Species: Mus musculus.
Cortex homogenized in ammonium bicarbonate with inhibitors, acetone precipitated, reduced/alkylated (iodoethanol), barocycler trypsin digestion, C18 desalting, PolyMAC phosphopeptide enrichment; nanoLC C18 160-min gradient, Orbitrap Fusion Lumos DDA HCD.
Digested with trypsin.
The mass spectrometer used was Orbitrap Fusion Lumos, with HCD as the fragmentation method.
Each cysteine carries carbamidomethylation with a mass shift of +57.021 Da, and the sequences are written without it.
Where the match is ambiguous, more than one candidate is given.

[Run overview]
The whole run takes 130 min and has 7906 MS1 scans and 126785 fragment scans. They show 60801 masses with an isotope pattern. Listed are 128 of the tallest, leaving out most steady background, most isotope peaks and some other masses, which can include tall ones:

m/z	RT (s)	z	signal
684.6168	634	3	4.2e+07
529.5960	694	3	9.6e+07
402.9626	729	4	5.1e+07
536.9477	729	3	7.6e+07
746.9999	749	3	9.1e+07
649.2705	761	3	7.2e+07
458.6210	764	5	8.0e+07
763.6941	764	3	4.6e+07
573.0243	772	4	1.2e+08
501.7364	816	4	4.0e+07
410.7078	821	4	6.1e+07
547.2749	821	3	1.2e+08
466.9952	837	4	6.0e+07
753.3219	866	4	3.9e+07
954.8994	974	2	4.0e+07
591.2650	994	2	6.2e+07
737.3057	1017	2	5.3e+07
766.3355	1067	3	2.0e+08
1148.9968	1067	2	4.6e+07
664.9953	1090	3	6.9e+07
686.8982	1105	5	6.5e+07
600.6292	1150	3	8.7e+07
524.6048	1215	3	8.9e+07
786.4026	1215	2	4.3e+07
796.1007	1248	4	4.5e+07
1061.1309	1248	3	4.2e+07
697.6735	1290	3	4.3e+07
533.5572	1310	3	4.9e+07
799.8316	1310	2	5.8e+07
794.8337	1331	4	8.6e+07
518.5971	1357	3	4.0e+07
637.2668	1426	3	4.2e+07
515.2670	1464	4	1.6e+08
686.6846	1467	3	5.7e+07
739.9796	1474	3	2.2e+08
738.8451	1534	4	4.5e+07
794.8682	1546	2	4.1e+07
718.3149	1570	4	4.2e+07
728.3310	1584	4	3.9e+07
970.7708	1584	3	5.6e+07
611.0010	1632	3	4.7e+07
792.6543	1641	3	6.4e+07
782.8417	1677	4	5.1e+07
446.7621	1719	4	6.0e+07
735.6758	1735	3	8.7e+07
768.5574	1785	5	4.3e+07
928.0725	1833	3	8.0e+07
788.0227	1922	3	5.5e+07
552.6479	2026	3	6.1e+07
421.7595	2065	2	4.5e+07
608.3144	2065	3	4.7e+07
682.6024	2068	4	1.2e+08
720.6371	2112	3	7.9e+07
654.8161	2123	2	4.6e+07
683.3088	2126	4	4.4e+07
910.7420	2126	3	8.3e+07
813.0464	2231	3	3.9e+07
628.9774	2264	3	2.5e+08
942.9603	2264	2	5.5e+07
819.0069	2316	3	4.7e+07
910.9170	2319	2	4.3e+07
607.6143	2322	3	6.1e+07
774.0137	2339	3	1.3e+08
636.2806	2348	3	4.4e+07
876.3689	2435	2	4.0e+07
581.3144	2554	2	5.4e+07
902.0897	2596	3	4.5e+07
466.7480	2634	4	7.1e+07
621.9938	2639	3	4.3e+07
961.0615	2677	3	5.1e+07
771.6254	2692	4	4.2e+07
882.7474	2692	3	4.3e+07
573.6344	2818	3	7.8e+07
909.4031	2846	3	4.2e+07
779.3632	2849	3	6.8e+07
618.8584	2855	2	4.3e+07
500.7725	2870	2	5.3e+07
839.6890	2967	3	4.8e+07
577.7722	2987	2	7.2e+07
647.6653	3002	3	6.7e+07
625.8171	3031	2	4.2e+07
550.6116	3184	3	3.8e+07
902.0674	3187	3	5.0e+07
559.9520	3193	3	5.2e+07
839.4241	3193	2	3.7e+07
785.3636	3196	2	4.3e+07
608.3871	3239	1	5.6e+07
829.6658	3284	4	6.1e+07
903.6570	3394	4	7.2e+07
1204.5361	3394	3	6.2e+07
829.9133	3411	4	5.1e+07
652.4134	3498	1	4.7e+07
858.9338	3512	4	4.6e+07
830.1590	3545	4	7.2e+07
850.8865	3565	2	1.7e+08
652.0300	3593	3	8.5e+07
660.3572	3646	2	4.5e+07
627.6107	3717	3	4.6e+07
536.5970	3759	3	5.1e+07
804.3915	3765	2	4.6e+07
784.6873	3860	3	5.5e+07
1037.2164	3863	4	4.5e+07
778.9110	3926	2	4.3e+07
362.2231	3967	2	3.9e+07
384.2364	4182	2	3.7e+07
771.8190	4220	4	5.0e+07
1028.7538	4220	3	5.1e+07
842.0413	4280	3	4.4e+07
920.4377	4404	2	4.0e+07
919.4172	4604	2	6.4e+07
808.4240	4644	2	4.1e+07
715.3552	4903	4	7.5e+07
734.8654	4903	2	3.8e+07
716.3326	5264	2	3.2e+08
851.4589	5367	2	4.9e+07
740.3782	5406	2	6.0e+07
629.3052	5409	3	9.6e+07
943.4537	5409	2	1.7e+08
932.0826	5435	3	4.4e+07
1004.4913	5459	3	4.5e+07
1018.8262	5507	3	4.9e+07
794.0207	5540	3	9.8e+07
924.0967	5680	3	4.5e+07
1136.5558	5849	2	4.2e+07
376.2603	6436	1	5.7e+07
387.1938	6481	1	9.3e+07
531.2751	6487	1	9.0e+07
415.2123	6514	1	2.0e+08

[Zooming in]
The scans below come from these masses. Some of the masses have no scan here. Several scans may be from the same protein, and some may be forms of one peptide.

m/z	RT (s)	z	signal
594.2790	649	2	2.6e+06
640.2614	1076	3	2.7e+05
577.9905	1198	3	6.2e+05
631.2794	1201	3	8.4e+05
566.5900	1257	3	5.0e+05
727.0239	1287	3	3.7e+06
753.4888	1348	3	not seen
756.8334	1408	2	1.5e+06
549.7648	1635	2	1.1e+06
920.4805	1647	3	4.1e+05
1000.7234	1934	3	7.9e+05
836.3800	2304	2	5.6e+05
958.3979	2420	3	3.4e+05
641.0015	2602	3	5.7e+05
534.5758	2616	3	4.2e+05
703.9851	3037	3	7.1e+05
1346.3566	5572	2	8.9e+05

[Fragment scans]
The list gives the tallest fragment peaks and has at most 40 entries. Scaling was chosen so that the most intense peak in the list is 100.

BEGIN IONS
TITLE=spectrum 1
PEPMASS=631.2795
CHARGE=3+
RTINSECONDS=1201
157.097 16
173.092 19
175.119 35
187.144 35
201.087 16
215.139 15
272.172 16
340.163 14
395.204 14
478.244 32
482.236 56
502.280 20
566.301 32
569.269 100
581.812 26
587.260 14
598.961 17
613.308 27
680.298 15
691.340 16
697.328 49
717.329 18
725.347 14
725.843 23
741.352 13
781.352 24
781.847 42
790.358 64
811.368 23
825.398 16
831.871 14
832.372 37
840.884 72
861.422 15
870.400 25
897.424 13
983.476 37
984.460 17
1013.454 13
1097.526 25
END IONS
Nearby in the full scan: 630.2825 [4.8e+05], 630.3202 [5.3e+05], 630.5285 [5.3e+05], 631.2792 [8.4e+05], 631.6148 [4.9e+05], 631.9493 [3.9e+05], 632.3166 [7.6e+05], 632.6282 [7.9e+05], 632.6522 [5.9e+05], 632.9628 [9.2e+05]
Peak annotations:
175.12  y1
187.14  a2
215.14  b2
340.16  y6-H2O(2+)
395.20  y3
482.24  y4
569.27  y5
680.30  y6-NH3
697.33  y6
725.84  y13-H3PO4(2+)
790.36  y14-H3PO4(2+)
811.37  y7
840.88  y15-H3PO4(2+)
870.40  b8-H3PO4
983.48  b9-H3PO4
1097.53  b10-H3PO4
Possible peptides:
* LTEERDGS[+79.9663]LNQSSGYR, firm, 99%
Source protein: Tyrosine-protein kinase Fyn (Fyn, P39688)

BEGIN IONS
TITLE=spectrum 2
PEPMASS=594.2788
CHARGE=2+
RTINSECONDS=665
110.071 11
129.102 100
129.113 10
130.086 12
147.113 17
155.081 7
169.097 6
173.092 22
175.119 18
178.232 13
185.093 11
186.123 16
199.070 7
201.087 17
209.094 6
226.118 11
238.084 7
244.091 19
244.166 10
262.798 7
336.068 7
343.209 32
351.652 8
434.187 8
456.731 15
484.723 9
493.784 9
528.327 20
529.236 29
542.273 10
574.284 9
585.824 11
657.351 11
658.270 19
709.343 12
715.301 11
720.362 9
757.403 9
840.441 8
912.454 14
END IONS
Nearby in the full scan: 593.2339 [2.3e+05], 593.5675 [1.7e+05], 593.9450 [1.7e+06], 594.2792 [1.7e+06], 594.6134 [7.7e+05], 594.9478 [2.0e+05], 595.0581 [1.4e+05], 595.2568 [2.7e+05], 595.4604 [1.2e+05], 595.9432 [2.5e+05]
Peak annotations: -
Possible peptides: no reliable match

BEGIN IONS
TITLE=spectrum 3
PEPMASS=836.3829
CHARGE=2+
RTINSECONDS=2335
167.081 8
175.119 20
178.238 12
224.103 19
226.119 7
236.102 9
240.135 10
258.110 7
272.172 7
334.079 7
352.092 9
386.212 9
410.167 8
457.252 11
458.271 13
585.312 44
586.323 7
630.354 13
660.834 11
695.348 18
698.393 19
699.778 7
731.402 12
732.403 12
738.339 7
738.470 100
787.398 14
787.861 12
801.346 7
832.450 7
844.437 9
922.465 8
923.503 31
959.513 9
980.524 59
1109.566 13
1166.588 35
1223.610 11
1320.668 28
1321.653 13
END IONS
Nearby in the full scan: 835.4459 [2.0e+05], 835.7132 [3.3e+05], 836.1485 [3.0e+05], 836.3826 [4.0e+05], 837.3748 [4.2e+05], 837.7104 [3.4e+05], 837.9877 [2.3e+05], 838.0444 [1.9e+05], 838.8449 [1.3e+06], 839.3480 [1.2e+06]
Peak annotations:
167.08  b2-H2O
175.12  y1
226.12  int PQ
272.17  y2
334.08  b3-H2O
352.09  b3
386.21  y4
457.25  y5
585.31  y7
660.83  y15(2+)
695.35  y16-H3PO4(2+)
698.39  y8
923.50  y10
980.52  y11
1109.57  y12
1166.59  y13
1223.61  y14
1320.67  y15
Possible peptides:
* PSS[+79.9663]PGGEGPQLGAAGGPR, good, 90%
* PS[+79.9663]SPGGEGPQLGAAGGPR, speculative, 5%
Positional isomers that this scan does not fully resolve.
Source protein: Spire type actin nucleation factor 1 (Spire1, A0A5H1ZRL1)

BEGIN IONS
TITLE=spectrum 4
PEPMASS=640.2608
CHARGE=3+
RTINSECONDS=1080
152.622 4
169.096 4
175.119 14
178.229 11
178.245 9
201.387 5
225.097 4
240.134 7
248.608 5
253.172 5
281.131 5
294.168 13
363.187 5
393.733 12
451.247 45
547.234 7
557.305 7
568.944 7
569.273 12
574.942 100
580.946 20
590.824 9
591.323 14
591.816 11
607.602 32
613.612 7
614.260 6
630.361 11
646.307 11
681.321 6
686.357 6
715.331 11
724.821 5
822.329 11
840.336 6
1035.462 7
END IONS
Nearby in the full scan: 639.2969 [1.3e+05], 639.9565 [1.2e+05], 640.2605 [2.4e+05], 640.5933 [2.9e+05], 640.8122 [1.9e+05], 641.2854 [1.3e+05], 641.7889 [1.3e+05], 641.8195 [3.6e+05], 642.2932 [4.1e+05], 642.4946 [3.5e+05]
Peak annotations:
175.12  y1
294.17  b2
363.19  b3-H3PO4
393.73  y7(2+)
451.25  y8(2+)
607.60  prec-H3PO4(3+)
630.36  y6
646.31  y12(2+)
Possible peptides:
* RHS[+79.9663]S[+79.9663]GSMDDRPSISAR, fair, 75%
* RHS[+79.9663]SGS[+79.9663]MDDRPSISAR, speculative, 5%
* RHSS[+79.9663]GS[+79.9663]MDDRPSISAR, speculative, 5%
Positional isomers that this scan does not fully resolve.
Source protein: Small G protein signaling modulator 1 (Sgsm1, Q8BPQ7)

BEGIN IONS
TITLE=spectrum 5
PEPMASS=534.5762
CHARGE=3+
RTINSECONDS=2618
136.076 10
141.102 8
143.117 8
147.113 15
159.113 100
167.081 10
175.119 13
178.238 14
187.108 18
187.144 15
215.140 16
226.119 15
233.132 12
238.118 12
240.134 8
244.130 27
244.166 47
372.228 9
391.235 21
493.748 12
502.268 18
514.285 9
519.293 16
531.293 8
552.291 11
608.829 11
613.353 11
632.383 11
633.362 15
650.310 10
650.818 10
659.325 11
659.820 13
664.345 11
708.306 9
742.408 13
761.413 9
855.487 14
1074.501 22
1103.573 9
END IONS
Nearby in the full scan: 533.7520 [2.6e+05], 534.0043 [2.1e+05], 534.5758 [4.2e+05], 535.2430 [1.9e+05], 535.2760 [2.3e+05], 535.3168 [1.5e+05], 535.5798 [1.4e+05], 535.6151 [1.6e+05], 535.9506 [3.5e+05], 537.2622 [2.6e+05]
Peak annotations:
147.11  y1
159.11  a2
187.11  b2
244.13  int DK
244.17  y2
391.24  y3
502.27  y4-NH3
519.29  y4
632.38  y5
659.33  y11-H3PO4(2+)
659.82  y11-H3PO4(2+) M+1
708.31  y11(2+)
761.41  y6
1074.50  y9-H3PO4
Possible peptides:
* SVDKS[+79.9663]DEELQFPK, firm, 99%
Source protein: Spire type actin nucleation factor 1 (Spire1, A0A5H1ZRL1)

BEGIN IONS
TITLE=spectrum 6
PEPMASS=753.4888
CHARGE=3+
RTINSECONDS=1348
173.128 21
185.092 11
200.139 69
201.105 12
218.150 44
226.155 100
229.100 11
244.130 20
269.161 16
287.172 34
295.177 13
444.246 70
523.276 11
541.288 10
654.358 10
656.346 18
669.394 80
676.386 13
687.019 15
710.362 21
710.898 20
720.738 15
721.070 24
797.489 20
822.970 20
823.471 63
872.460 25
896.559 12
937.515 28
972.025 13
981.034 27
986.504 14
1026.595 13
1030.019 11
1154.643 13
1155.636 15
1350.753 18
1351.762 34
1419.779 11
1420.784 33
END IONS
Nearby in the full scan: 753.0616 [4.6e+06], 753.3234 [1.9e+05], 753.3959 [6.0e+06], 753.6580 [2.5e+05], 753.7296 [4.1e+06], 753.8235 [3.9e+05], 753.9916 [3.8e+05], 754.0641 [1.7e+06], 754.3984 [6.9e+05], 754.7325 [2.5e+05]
Peak annotations: -
Possible peptides: unidentified

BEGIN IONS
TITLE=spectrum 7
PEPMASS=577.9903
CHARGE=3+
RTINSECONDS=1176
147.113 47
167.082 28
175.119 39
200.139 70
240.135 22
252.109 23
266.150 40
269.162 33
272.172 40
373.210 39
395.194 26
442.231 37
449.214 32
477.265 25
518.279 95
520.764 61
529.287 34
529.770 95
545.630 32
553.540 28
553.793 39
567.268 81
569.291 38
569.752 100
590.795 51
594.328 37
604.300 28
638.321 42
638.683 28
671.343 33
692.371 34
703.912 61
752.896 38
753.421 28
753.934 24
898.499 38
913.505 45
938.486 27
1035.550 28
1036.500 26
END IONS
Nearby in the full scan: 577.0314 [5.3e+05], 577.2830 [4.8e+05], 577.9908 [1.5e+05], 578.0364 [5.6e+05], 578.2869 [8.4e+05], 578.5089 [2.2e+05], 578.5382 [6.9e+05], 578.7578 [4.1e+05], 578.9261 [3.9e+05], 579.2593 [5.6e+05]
Peak annotations:
175.12  y1
692.37  b9
753.42  y8-NH3
753.93  y18(2+)
898.50  y10
Possible peptides:
* AGPGPAVAAAAAGGSLVPAAR, tentative, 60%
* none of these, tentative, 40%
Source protein: Ubiquitin-conjugating enzyme E2Q-like protein 1 (Ube2ql1, E9QMD2), if the peptide is right

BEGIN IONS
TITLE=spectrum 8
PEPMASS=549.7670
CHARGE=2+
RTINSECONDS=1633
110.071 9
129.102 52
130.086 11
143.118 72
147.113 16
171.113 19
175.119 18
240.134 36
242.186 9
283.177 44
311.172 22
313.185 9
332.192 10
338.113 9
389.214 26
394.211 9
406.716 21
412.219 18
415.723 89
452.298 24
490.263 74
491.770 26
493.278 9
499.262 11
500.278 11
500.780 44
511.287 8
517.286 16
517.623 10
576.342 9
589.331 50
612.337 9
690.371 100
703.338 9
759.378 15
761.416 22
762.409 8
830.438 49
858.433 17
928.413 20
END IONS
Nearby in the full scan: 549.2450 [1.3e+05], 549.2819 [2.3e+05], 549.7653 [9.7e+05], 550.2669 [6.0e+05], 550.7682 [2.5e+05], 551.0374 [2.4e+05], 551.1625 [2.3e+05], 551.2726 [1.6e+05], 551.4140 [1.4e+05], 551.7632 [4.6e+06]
Peak annotations:
129.10  y1-H2O
130.09  y1-NH3
143.12  a2
147.11  y1
171.11  b2
240.13  b3-H3PO4
311.17  b4-H3PO4
332.19  y3
338.11  b3
389.21  y4
412.22  b5-H3PO4
415.72  y9-H3PO4(2+)
490.26  y5
500.78  prec-H3PO4(2+)
511.29  b6-H3PO4
589.33  y6
612.34  b7-H3PO4
690.37  y7
761.42  y8
830.44  y9-H3PO4
928.41  y9
Possible peptides:
* GLS[+79.9663]ATVTGGQK, firm, 99%
Source protein: Myelin proteolipid protein (Plp1, P60202)

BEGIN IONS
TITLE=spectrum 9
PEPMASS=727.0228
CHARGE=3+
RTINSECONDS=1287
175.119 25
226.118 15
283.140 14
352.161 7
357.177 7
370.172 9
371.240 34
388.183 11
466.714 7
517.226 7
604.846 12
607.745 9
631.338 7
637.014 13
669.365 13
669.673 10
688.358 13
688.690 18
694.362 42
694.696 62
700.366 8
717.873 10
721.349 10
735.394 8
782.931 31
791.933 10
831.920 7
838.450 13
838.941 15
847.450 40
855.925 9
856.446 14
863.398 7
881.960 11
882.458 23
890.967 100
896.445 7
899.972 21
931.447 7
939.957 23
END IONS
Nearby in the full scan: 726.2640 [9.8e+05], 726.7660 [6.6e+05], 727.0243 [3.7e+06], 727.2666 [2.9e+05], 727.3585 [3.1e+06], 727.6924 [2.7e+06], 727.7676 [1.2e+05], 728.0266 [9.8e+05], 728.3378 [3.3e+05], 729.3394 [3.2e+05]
Peak annotations:
175.12  y1
226.12  b3
283.14  b4
352.16  b5-H2O
370.17  b5
Possible peptides:
* APGGSESEPVTT[+79.9663]PVLRGLSSR via the M+2 peak, speculative, 15%
* APGGSESEPVTTPVLRGLSS[+79.9663]R via the M+2 peak, speculative, 10%
* APGGSES[+79.9663]EPVTTPVLRGLSSR via the M+2 peak, speculative, 10%
* APGGSESEPVTTPVLRGLS[+79.9663]SR via the M+2 peak, speculative, 10%
* none of these, tentative, 55%
Positional isomers that this scan does not fully resolve.
Source protein: Junctophilin-4 (Jph4, Q80WT0), if the peptide is right

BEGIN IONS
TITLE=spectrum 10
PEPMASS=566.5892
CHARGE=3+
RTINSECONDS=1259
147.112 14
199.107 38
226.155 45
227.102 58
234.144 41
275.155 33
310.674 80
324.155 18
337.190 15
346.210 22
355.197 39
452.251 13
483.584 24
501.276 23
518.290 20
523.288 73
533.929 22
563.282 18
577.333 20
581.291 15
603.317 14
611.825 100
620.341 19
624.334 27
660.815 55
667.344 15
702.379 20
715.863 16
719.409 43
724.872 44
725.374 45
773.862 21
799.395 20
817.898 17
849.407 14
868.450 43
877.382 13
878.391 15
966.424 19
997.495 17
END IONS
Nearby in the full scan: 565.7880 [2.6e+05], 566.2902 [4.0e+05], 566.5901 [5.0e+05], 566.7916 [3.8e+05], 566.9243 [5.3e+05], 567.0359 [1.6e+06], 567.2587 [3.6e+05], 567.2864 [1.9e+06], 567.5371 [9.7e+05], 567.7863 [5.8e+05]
Peak annotations:
147.11  y1
234.14  y2
533.93  prec-H3PO4(3+)
624.33  y5
877.38  b10-H3PO4
878.39  b10-H3PO4 M+1
Possible peptides:
* VGAHGS[+79.9663]EEGAVFKDSK, good, 90%
Source protein: Cytoskeleton-associated protein 4 (Ckap4, Q8BMK4)

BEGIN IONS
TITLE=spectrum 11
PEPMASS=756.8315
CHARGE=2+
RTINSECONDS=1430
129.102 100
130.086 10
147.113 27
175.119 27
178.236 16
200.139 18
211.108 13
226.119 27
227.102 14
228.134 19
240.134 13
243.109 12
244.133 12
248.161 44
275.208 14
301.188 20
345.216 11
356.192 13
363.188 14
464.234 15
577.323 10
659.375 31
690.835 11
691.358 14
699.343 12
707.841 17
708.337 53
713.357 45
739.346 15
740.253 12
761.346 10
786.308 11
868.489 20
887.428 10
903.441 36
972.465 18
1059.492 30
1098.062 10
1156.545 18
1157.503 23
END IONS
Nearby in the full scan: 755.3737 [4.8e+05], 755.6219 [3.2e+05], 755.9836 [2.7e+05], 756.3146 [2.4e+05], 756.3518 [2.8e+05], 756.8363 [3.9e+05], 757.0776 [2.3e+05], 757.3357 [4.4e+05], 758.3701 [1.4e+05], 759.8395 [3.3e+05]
Peak annotations:
129.10  y1-H2O
130.09  y1-NH3
147.11  y1
200.14  a2
211.11  b2-NH3
228.13  b2
248.16  y2
356.19  b3
363.19  y3
464.23  y4
577.32  y5
691.36  y6
707.84  prec-H3PO4(2+)
903.44  y8
972.47  y9-H3PO4
1059.49  y10-H3PO4
Possible peptides:
* LNQSS[+79.9663]PDNLTDTK, good, 90%
* LNQS[+79.9663]SPDNLTDTK, speculative, 5%
Positional isomers that this scan does not fully resolve.
Source protein: Calmodulin-regulated spectrin-associated protein 2 (Camsap2, Q8C1B1)

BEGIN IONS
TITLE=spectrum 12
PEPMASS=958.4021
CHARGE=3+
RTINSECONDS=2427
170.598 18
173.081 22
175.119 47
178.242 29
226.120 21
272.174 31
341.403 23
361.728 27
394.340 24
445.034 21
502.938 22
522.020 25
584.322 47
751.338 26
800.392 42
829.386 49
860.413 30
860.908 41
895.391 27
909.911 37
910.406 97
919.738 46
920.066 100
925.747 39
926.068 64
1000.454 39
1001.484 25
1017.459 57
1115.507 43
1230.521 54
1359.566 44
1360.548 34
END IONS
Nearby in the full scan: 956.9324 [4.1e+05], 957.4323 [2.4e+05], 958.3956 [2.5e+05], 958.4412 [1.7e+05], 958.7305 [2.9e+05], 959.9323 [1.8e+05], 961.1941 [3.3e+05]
Peak annotations:
175.12  y1
226.12  b4-H2O(2+)
584.32  y4
800.39  y6
829.39  b8
925.75  prec-H3PO4(3+)
1000.45  y8
1017.46  b10
1115.51  y9
1230.52  y10
1359.57  y11
Possible peptides:
* RSPQGSSESTSS[+79.9663]DKEDDEATDYVFR, tentative, 45%
* RSPQGSSESTS[+79.9663]SDKEDDEATDYVFR, speculative, 35%
* RSPQGSSES[+79.9663]TSSDKEDDEATDYVFR, speculative, 5%
* none of these, speculative, 15%
Positional isomers that this scan does not fully resolve.
Source protein: Small G protein signaling modulator 1 (Sgsm1, Q8BPQ7)

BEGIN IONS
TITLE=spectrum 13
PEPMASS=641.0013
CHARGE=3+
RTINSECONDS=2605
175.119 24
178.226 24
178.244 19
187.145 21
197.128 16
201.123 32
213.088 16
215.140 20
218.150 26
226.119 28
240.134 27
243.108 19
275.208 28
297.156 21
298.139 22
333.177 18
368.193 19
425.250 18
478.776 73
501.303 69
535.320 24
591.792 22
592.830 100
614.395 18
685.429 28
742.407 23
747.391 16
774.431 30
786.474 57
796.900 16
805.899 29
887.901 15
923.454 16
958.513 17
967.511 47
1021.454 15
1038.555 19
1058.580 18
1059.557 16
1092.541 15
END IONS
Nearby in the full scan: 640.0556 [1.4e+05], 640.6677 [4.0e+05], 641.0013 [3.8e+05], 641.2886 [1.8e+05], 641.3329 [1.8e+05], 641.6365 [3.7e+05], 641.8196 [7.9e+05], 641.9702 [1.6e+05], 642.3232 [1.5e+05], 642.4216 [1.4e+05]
Peak annotations:
187.15  a2
197.13  b2-H2O
215.14  b2
275.21  y2
501.30  y4
592.83  y11-NH3(2+)
614.40  y5
685.43  y6
786.47  y7
923.45  b9-H3PO4
1021.45  b9
Possible peptides:
* LTHS[+79.9663]LSTSNITAIPEKK via the M+1 peak, speculative, 35%
* LTHSLS[+79.9663]TSNITAIPEKK via the M+1 peak, speculative, 20%
* LTHSLSTS[+79.9663]NITAIPEKK via the M+1 peak, speculative, 15%
* LTHSLST[+79.9663]SNITAIPEKK via the M+1 peak, speculative, 10%
* none of these, speculative, 20%
Positional isomers that this scan does not fully resolve.
Source protein: Protein Mdm4 (Mdm4, O35618), if the peptide is right

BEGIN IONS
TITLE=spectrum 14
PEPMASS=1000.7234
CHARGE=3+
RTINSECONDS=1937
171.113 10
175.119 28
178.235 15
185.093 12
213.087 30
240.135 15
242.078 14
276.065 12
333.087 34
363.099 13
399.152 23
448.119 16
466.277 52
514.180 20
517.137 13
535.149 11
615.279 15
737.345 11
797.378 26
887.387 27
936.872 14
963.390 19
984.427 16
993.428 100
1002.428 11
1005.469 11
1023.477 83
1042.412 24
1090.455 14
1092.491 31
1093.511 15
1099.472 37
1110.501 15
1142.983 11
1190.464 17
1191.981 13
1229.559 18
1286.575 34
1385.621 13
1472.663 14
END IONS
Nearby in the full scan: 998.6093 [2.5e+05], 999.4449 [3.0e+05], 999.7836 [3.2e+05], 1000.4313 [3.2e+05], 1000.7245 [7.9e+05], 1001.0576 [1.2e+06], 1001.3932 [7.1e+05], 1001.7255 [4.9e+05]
Peak annotations:
171.11  b2
175.12  y1
185.09  int SP
213.09  int PD
276.07  int CD
333.09  int N[+0.9840]GC
363.10  int CDS
399.15  int DPDA
466.28  y3
514.18  int PDADD
615.28  y10-H3PO4(2+)
797.38  y6
887.39  y16-H3PO4(2+)
993.43  y18-H3PO4(2+)
1005.47  y8-H2O
1023.48  y8
1042.41  y18(2+)
1092.49  y9-H3PO4
1099.47  y20-H3PO4(2+)
1142.98  y21-H3PO4(2+)
1190.46  y9
1191.98  y21(2+)
1229.56  y10-H3PO4
1286.58  y11-H3PO4
1472.66  y13-H3PO4
Possible peptides:
* GLN[+0.9840]GCDSPDPDADDSVGHS[+79.9663]PESEDKYR, good, 85%
* GLNGCDSPDPDADDSVGHS[+79.9663]PESEDKYR via the M+1 peak, speculative, 5%
A deamidated peptide is hard to tell from a heavier isotope of the unmodified one.
Source protein: Myocyte-specific enhancer factor 2C (Mef2c, Q8CFN5)

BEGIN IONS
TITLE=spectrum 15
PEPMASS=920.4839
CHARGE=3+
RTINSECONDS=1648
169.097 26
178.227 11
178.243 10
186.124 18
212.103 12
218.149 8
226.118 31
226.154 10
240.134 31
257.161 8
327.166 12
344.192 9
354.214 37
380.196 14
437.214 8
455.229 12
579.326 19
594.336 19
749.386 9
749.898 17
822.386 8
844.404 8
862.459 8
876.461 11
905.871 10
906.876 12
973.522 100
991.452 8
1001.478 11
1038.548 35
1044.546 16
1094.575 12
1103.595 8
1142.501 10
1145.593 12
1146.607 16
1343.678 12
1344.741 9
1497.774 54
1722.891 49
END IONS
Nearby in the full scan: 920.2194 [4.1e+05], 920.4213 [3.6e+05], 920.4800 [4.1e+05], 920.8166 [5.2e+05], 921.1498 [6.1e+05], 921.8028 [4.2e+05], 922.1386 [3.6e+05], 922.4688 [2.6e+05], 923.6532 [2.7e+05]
Peak annotations:
169.10  int AP
186.12  int GK
212.10  b3-H2O
226.12  int QP
226.15  int KP
240.13  int APA
257.16  int AGK
327.17  b4
354.21  int KPQ
380.20  b5-H2O
579.33  int PAGKPQ
594.34  y6
749.39  y16(2+)
876.46  y9
973.52  y10
1038.55  y22(2+)
1044.55  y11
1145.59  y12
1497.77  y16
1722.89  y18
Possible peptides:
* GTAPAASQPAGKPQPGPTTAPGPQPAGPPR, good, 90%
Source protein: Protein bassoon (Bsn, O88737)

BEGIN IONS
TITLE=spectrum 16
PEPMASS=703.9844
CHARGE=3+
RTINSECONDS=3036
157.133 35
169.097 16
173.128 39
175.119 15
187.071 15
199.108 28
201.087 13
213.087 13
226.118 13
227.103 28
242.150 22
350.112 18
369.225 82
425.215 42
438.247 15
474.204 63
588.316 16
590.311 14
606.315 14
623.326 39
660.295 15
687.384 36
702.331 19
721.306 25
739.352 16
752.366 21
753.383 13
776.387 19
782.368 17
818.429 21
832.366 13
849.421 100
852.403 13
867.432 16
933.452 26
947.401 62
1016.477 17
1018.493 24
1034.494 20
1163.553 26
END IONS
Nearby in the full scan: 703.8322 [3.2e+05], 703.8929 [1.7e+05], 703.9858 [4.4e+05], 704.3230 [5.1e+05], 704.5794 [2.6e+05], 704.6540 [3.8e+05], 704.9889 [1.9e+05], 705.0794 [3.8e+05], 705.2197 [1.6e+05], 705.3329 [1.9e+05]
Peak annotations:
175.12  y1
187.07  int EG
199.11  int EP-CO
227.10  int EP
242.15  int LQ
369.23  y3
425.22  y8-H3PO4(2+)
438.25  y4-H3PO4
474.20  y8(2+)
588.32  b5
623.33  y6-H3PO4
687.38  b6
721.31  y6
752.37  y7-H3PO4
818.43  b7
849.42  y8-H3PO4
933.45  b8
947.40  y8
1016.48  b9-H2O
1034.49  b9
1163.55  b10
Possible peptides:
* KMSLQVMDTEPEGQS[+79.9663]PPR, firm, 99%
Source protein: Phospholipid phosphatase-related protein type 4 (Plppr4, Q7TME0)

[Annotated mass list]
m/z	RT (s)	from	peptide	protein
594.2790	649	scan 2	unknown	-
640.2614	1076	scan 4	RHS[+79.9663]S[+79.9663]GSMDDRPSISAR (site uncertain)	Sgsm1
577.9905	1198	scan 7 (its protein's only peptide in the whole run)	AGPGPAVAAAAAGGSLVPAAR (uncertain)	Ube2ql1, if the peptide is right (rests on one peptide)
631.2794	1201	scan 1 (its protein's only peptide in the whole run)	LTEERDGS[+79.9663]LNQSSGYR	Fyn (rests on one peptide)
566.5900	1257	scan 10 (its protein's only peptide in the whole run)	VGAHGS[+79.9663]EEGAVFKDSK	Ckap4 (rests on one peptide)
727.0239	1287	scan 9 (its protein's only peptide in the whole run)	APGGSESEPVTT[+79.9663]PVLRGLSSR via the M+2 peak (only a guess)	Jph4, if the peptide is right (rests on one peptide)
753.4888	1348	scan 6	unknown	-
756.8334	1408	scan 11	LNQSS[+79.9663]PDNLTDTK (site uncertain)	Camsap2
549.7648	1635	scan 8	GLS[+79.9663]ATVTGGQK	Plp1
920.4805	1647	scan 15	GTAPAASQPAGKPQPGPTTAPGPQPAGPPR	Bsn
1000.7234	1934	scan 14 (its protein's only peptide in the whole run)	GLN[+0.9840]GCDSPDPDADDSVGHS[+79.9663]PESEDKYR	Mef2c (rests on one peptide)
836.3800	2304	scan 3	PSS[+79.9663]PGGEGPQLGAAGGPR (site uncertain)	Spire1
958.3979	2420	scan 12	RSPQGSSESTSS[+79.9663]DKEDDEATDYVFR (site uncertain)	Sgsm1
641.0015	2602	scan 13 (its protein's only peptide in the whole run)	LTHS[+79.9663]LSTSNITAIPEKK via the M+1 peak (only a guess)	Mdm4, if the peptide is right (rests on one peptide)
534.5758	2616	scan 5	SVDKS[+79.9663]DEELQFPK	Spire1
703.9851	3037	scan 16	KMSLQVMDTEPEGQS[+79.9663]PPR	Plppr4
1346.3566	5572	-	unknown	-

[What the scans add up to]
- Scans 3 and 5: 2 peptides of Spire type actin nucleation factor 1 (Spire1, A0A5H1ZRL1). These scans cover residues 4-21 and 665-677 of its 743 residues.
- Scans 4 and 12: 2 peptides of Small G protein signaling modulator 1 (Sgsm1, Q8BPQ7). These scans cover residues 227-242 and 396-420 of its 1093 residues.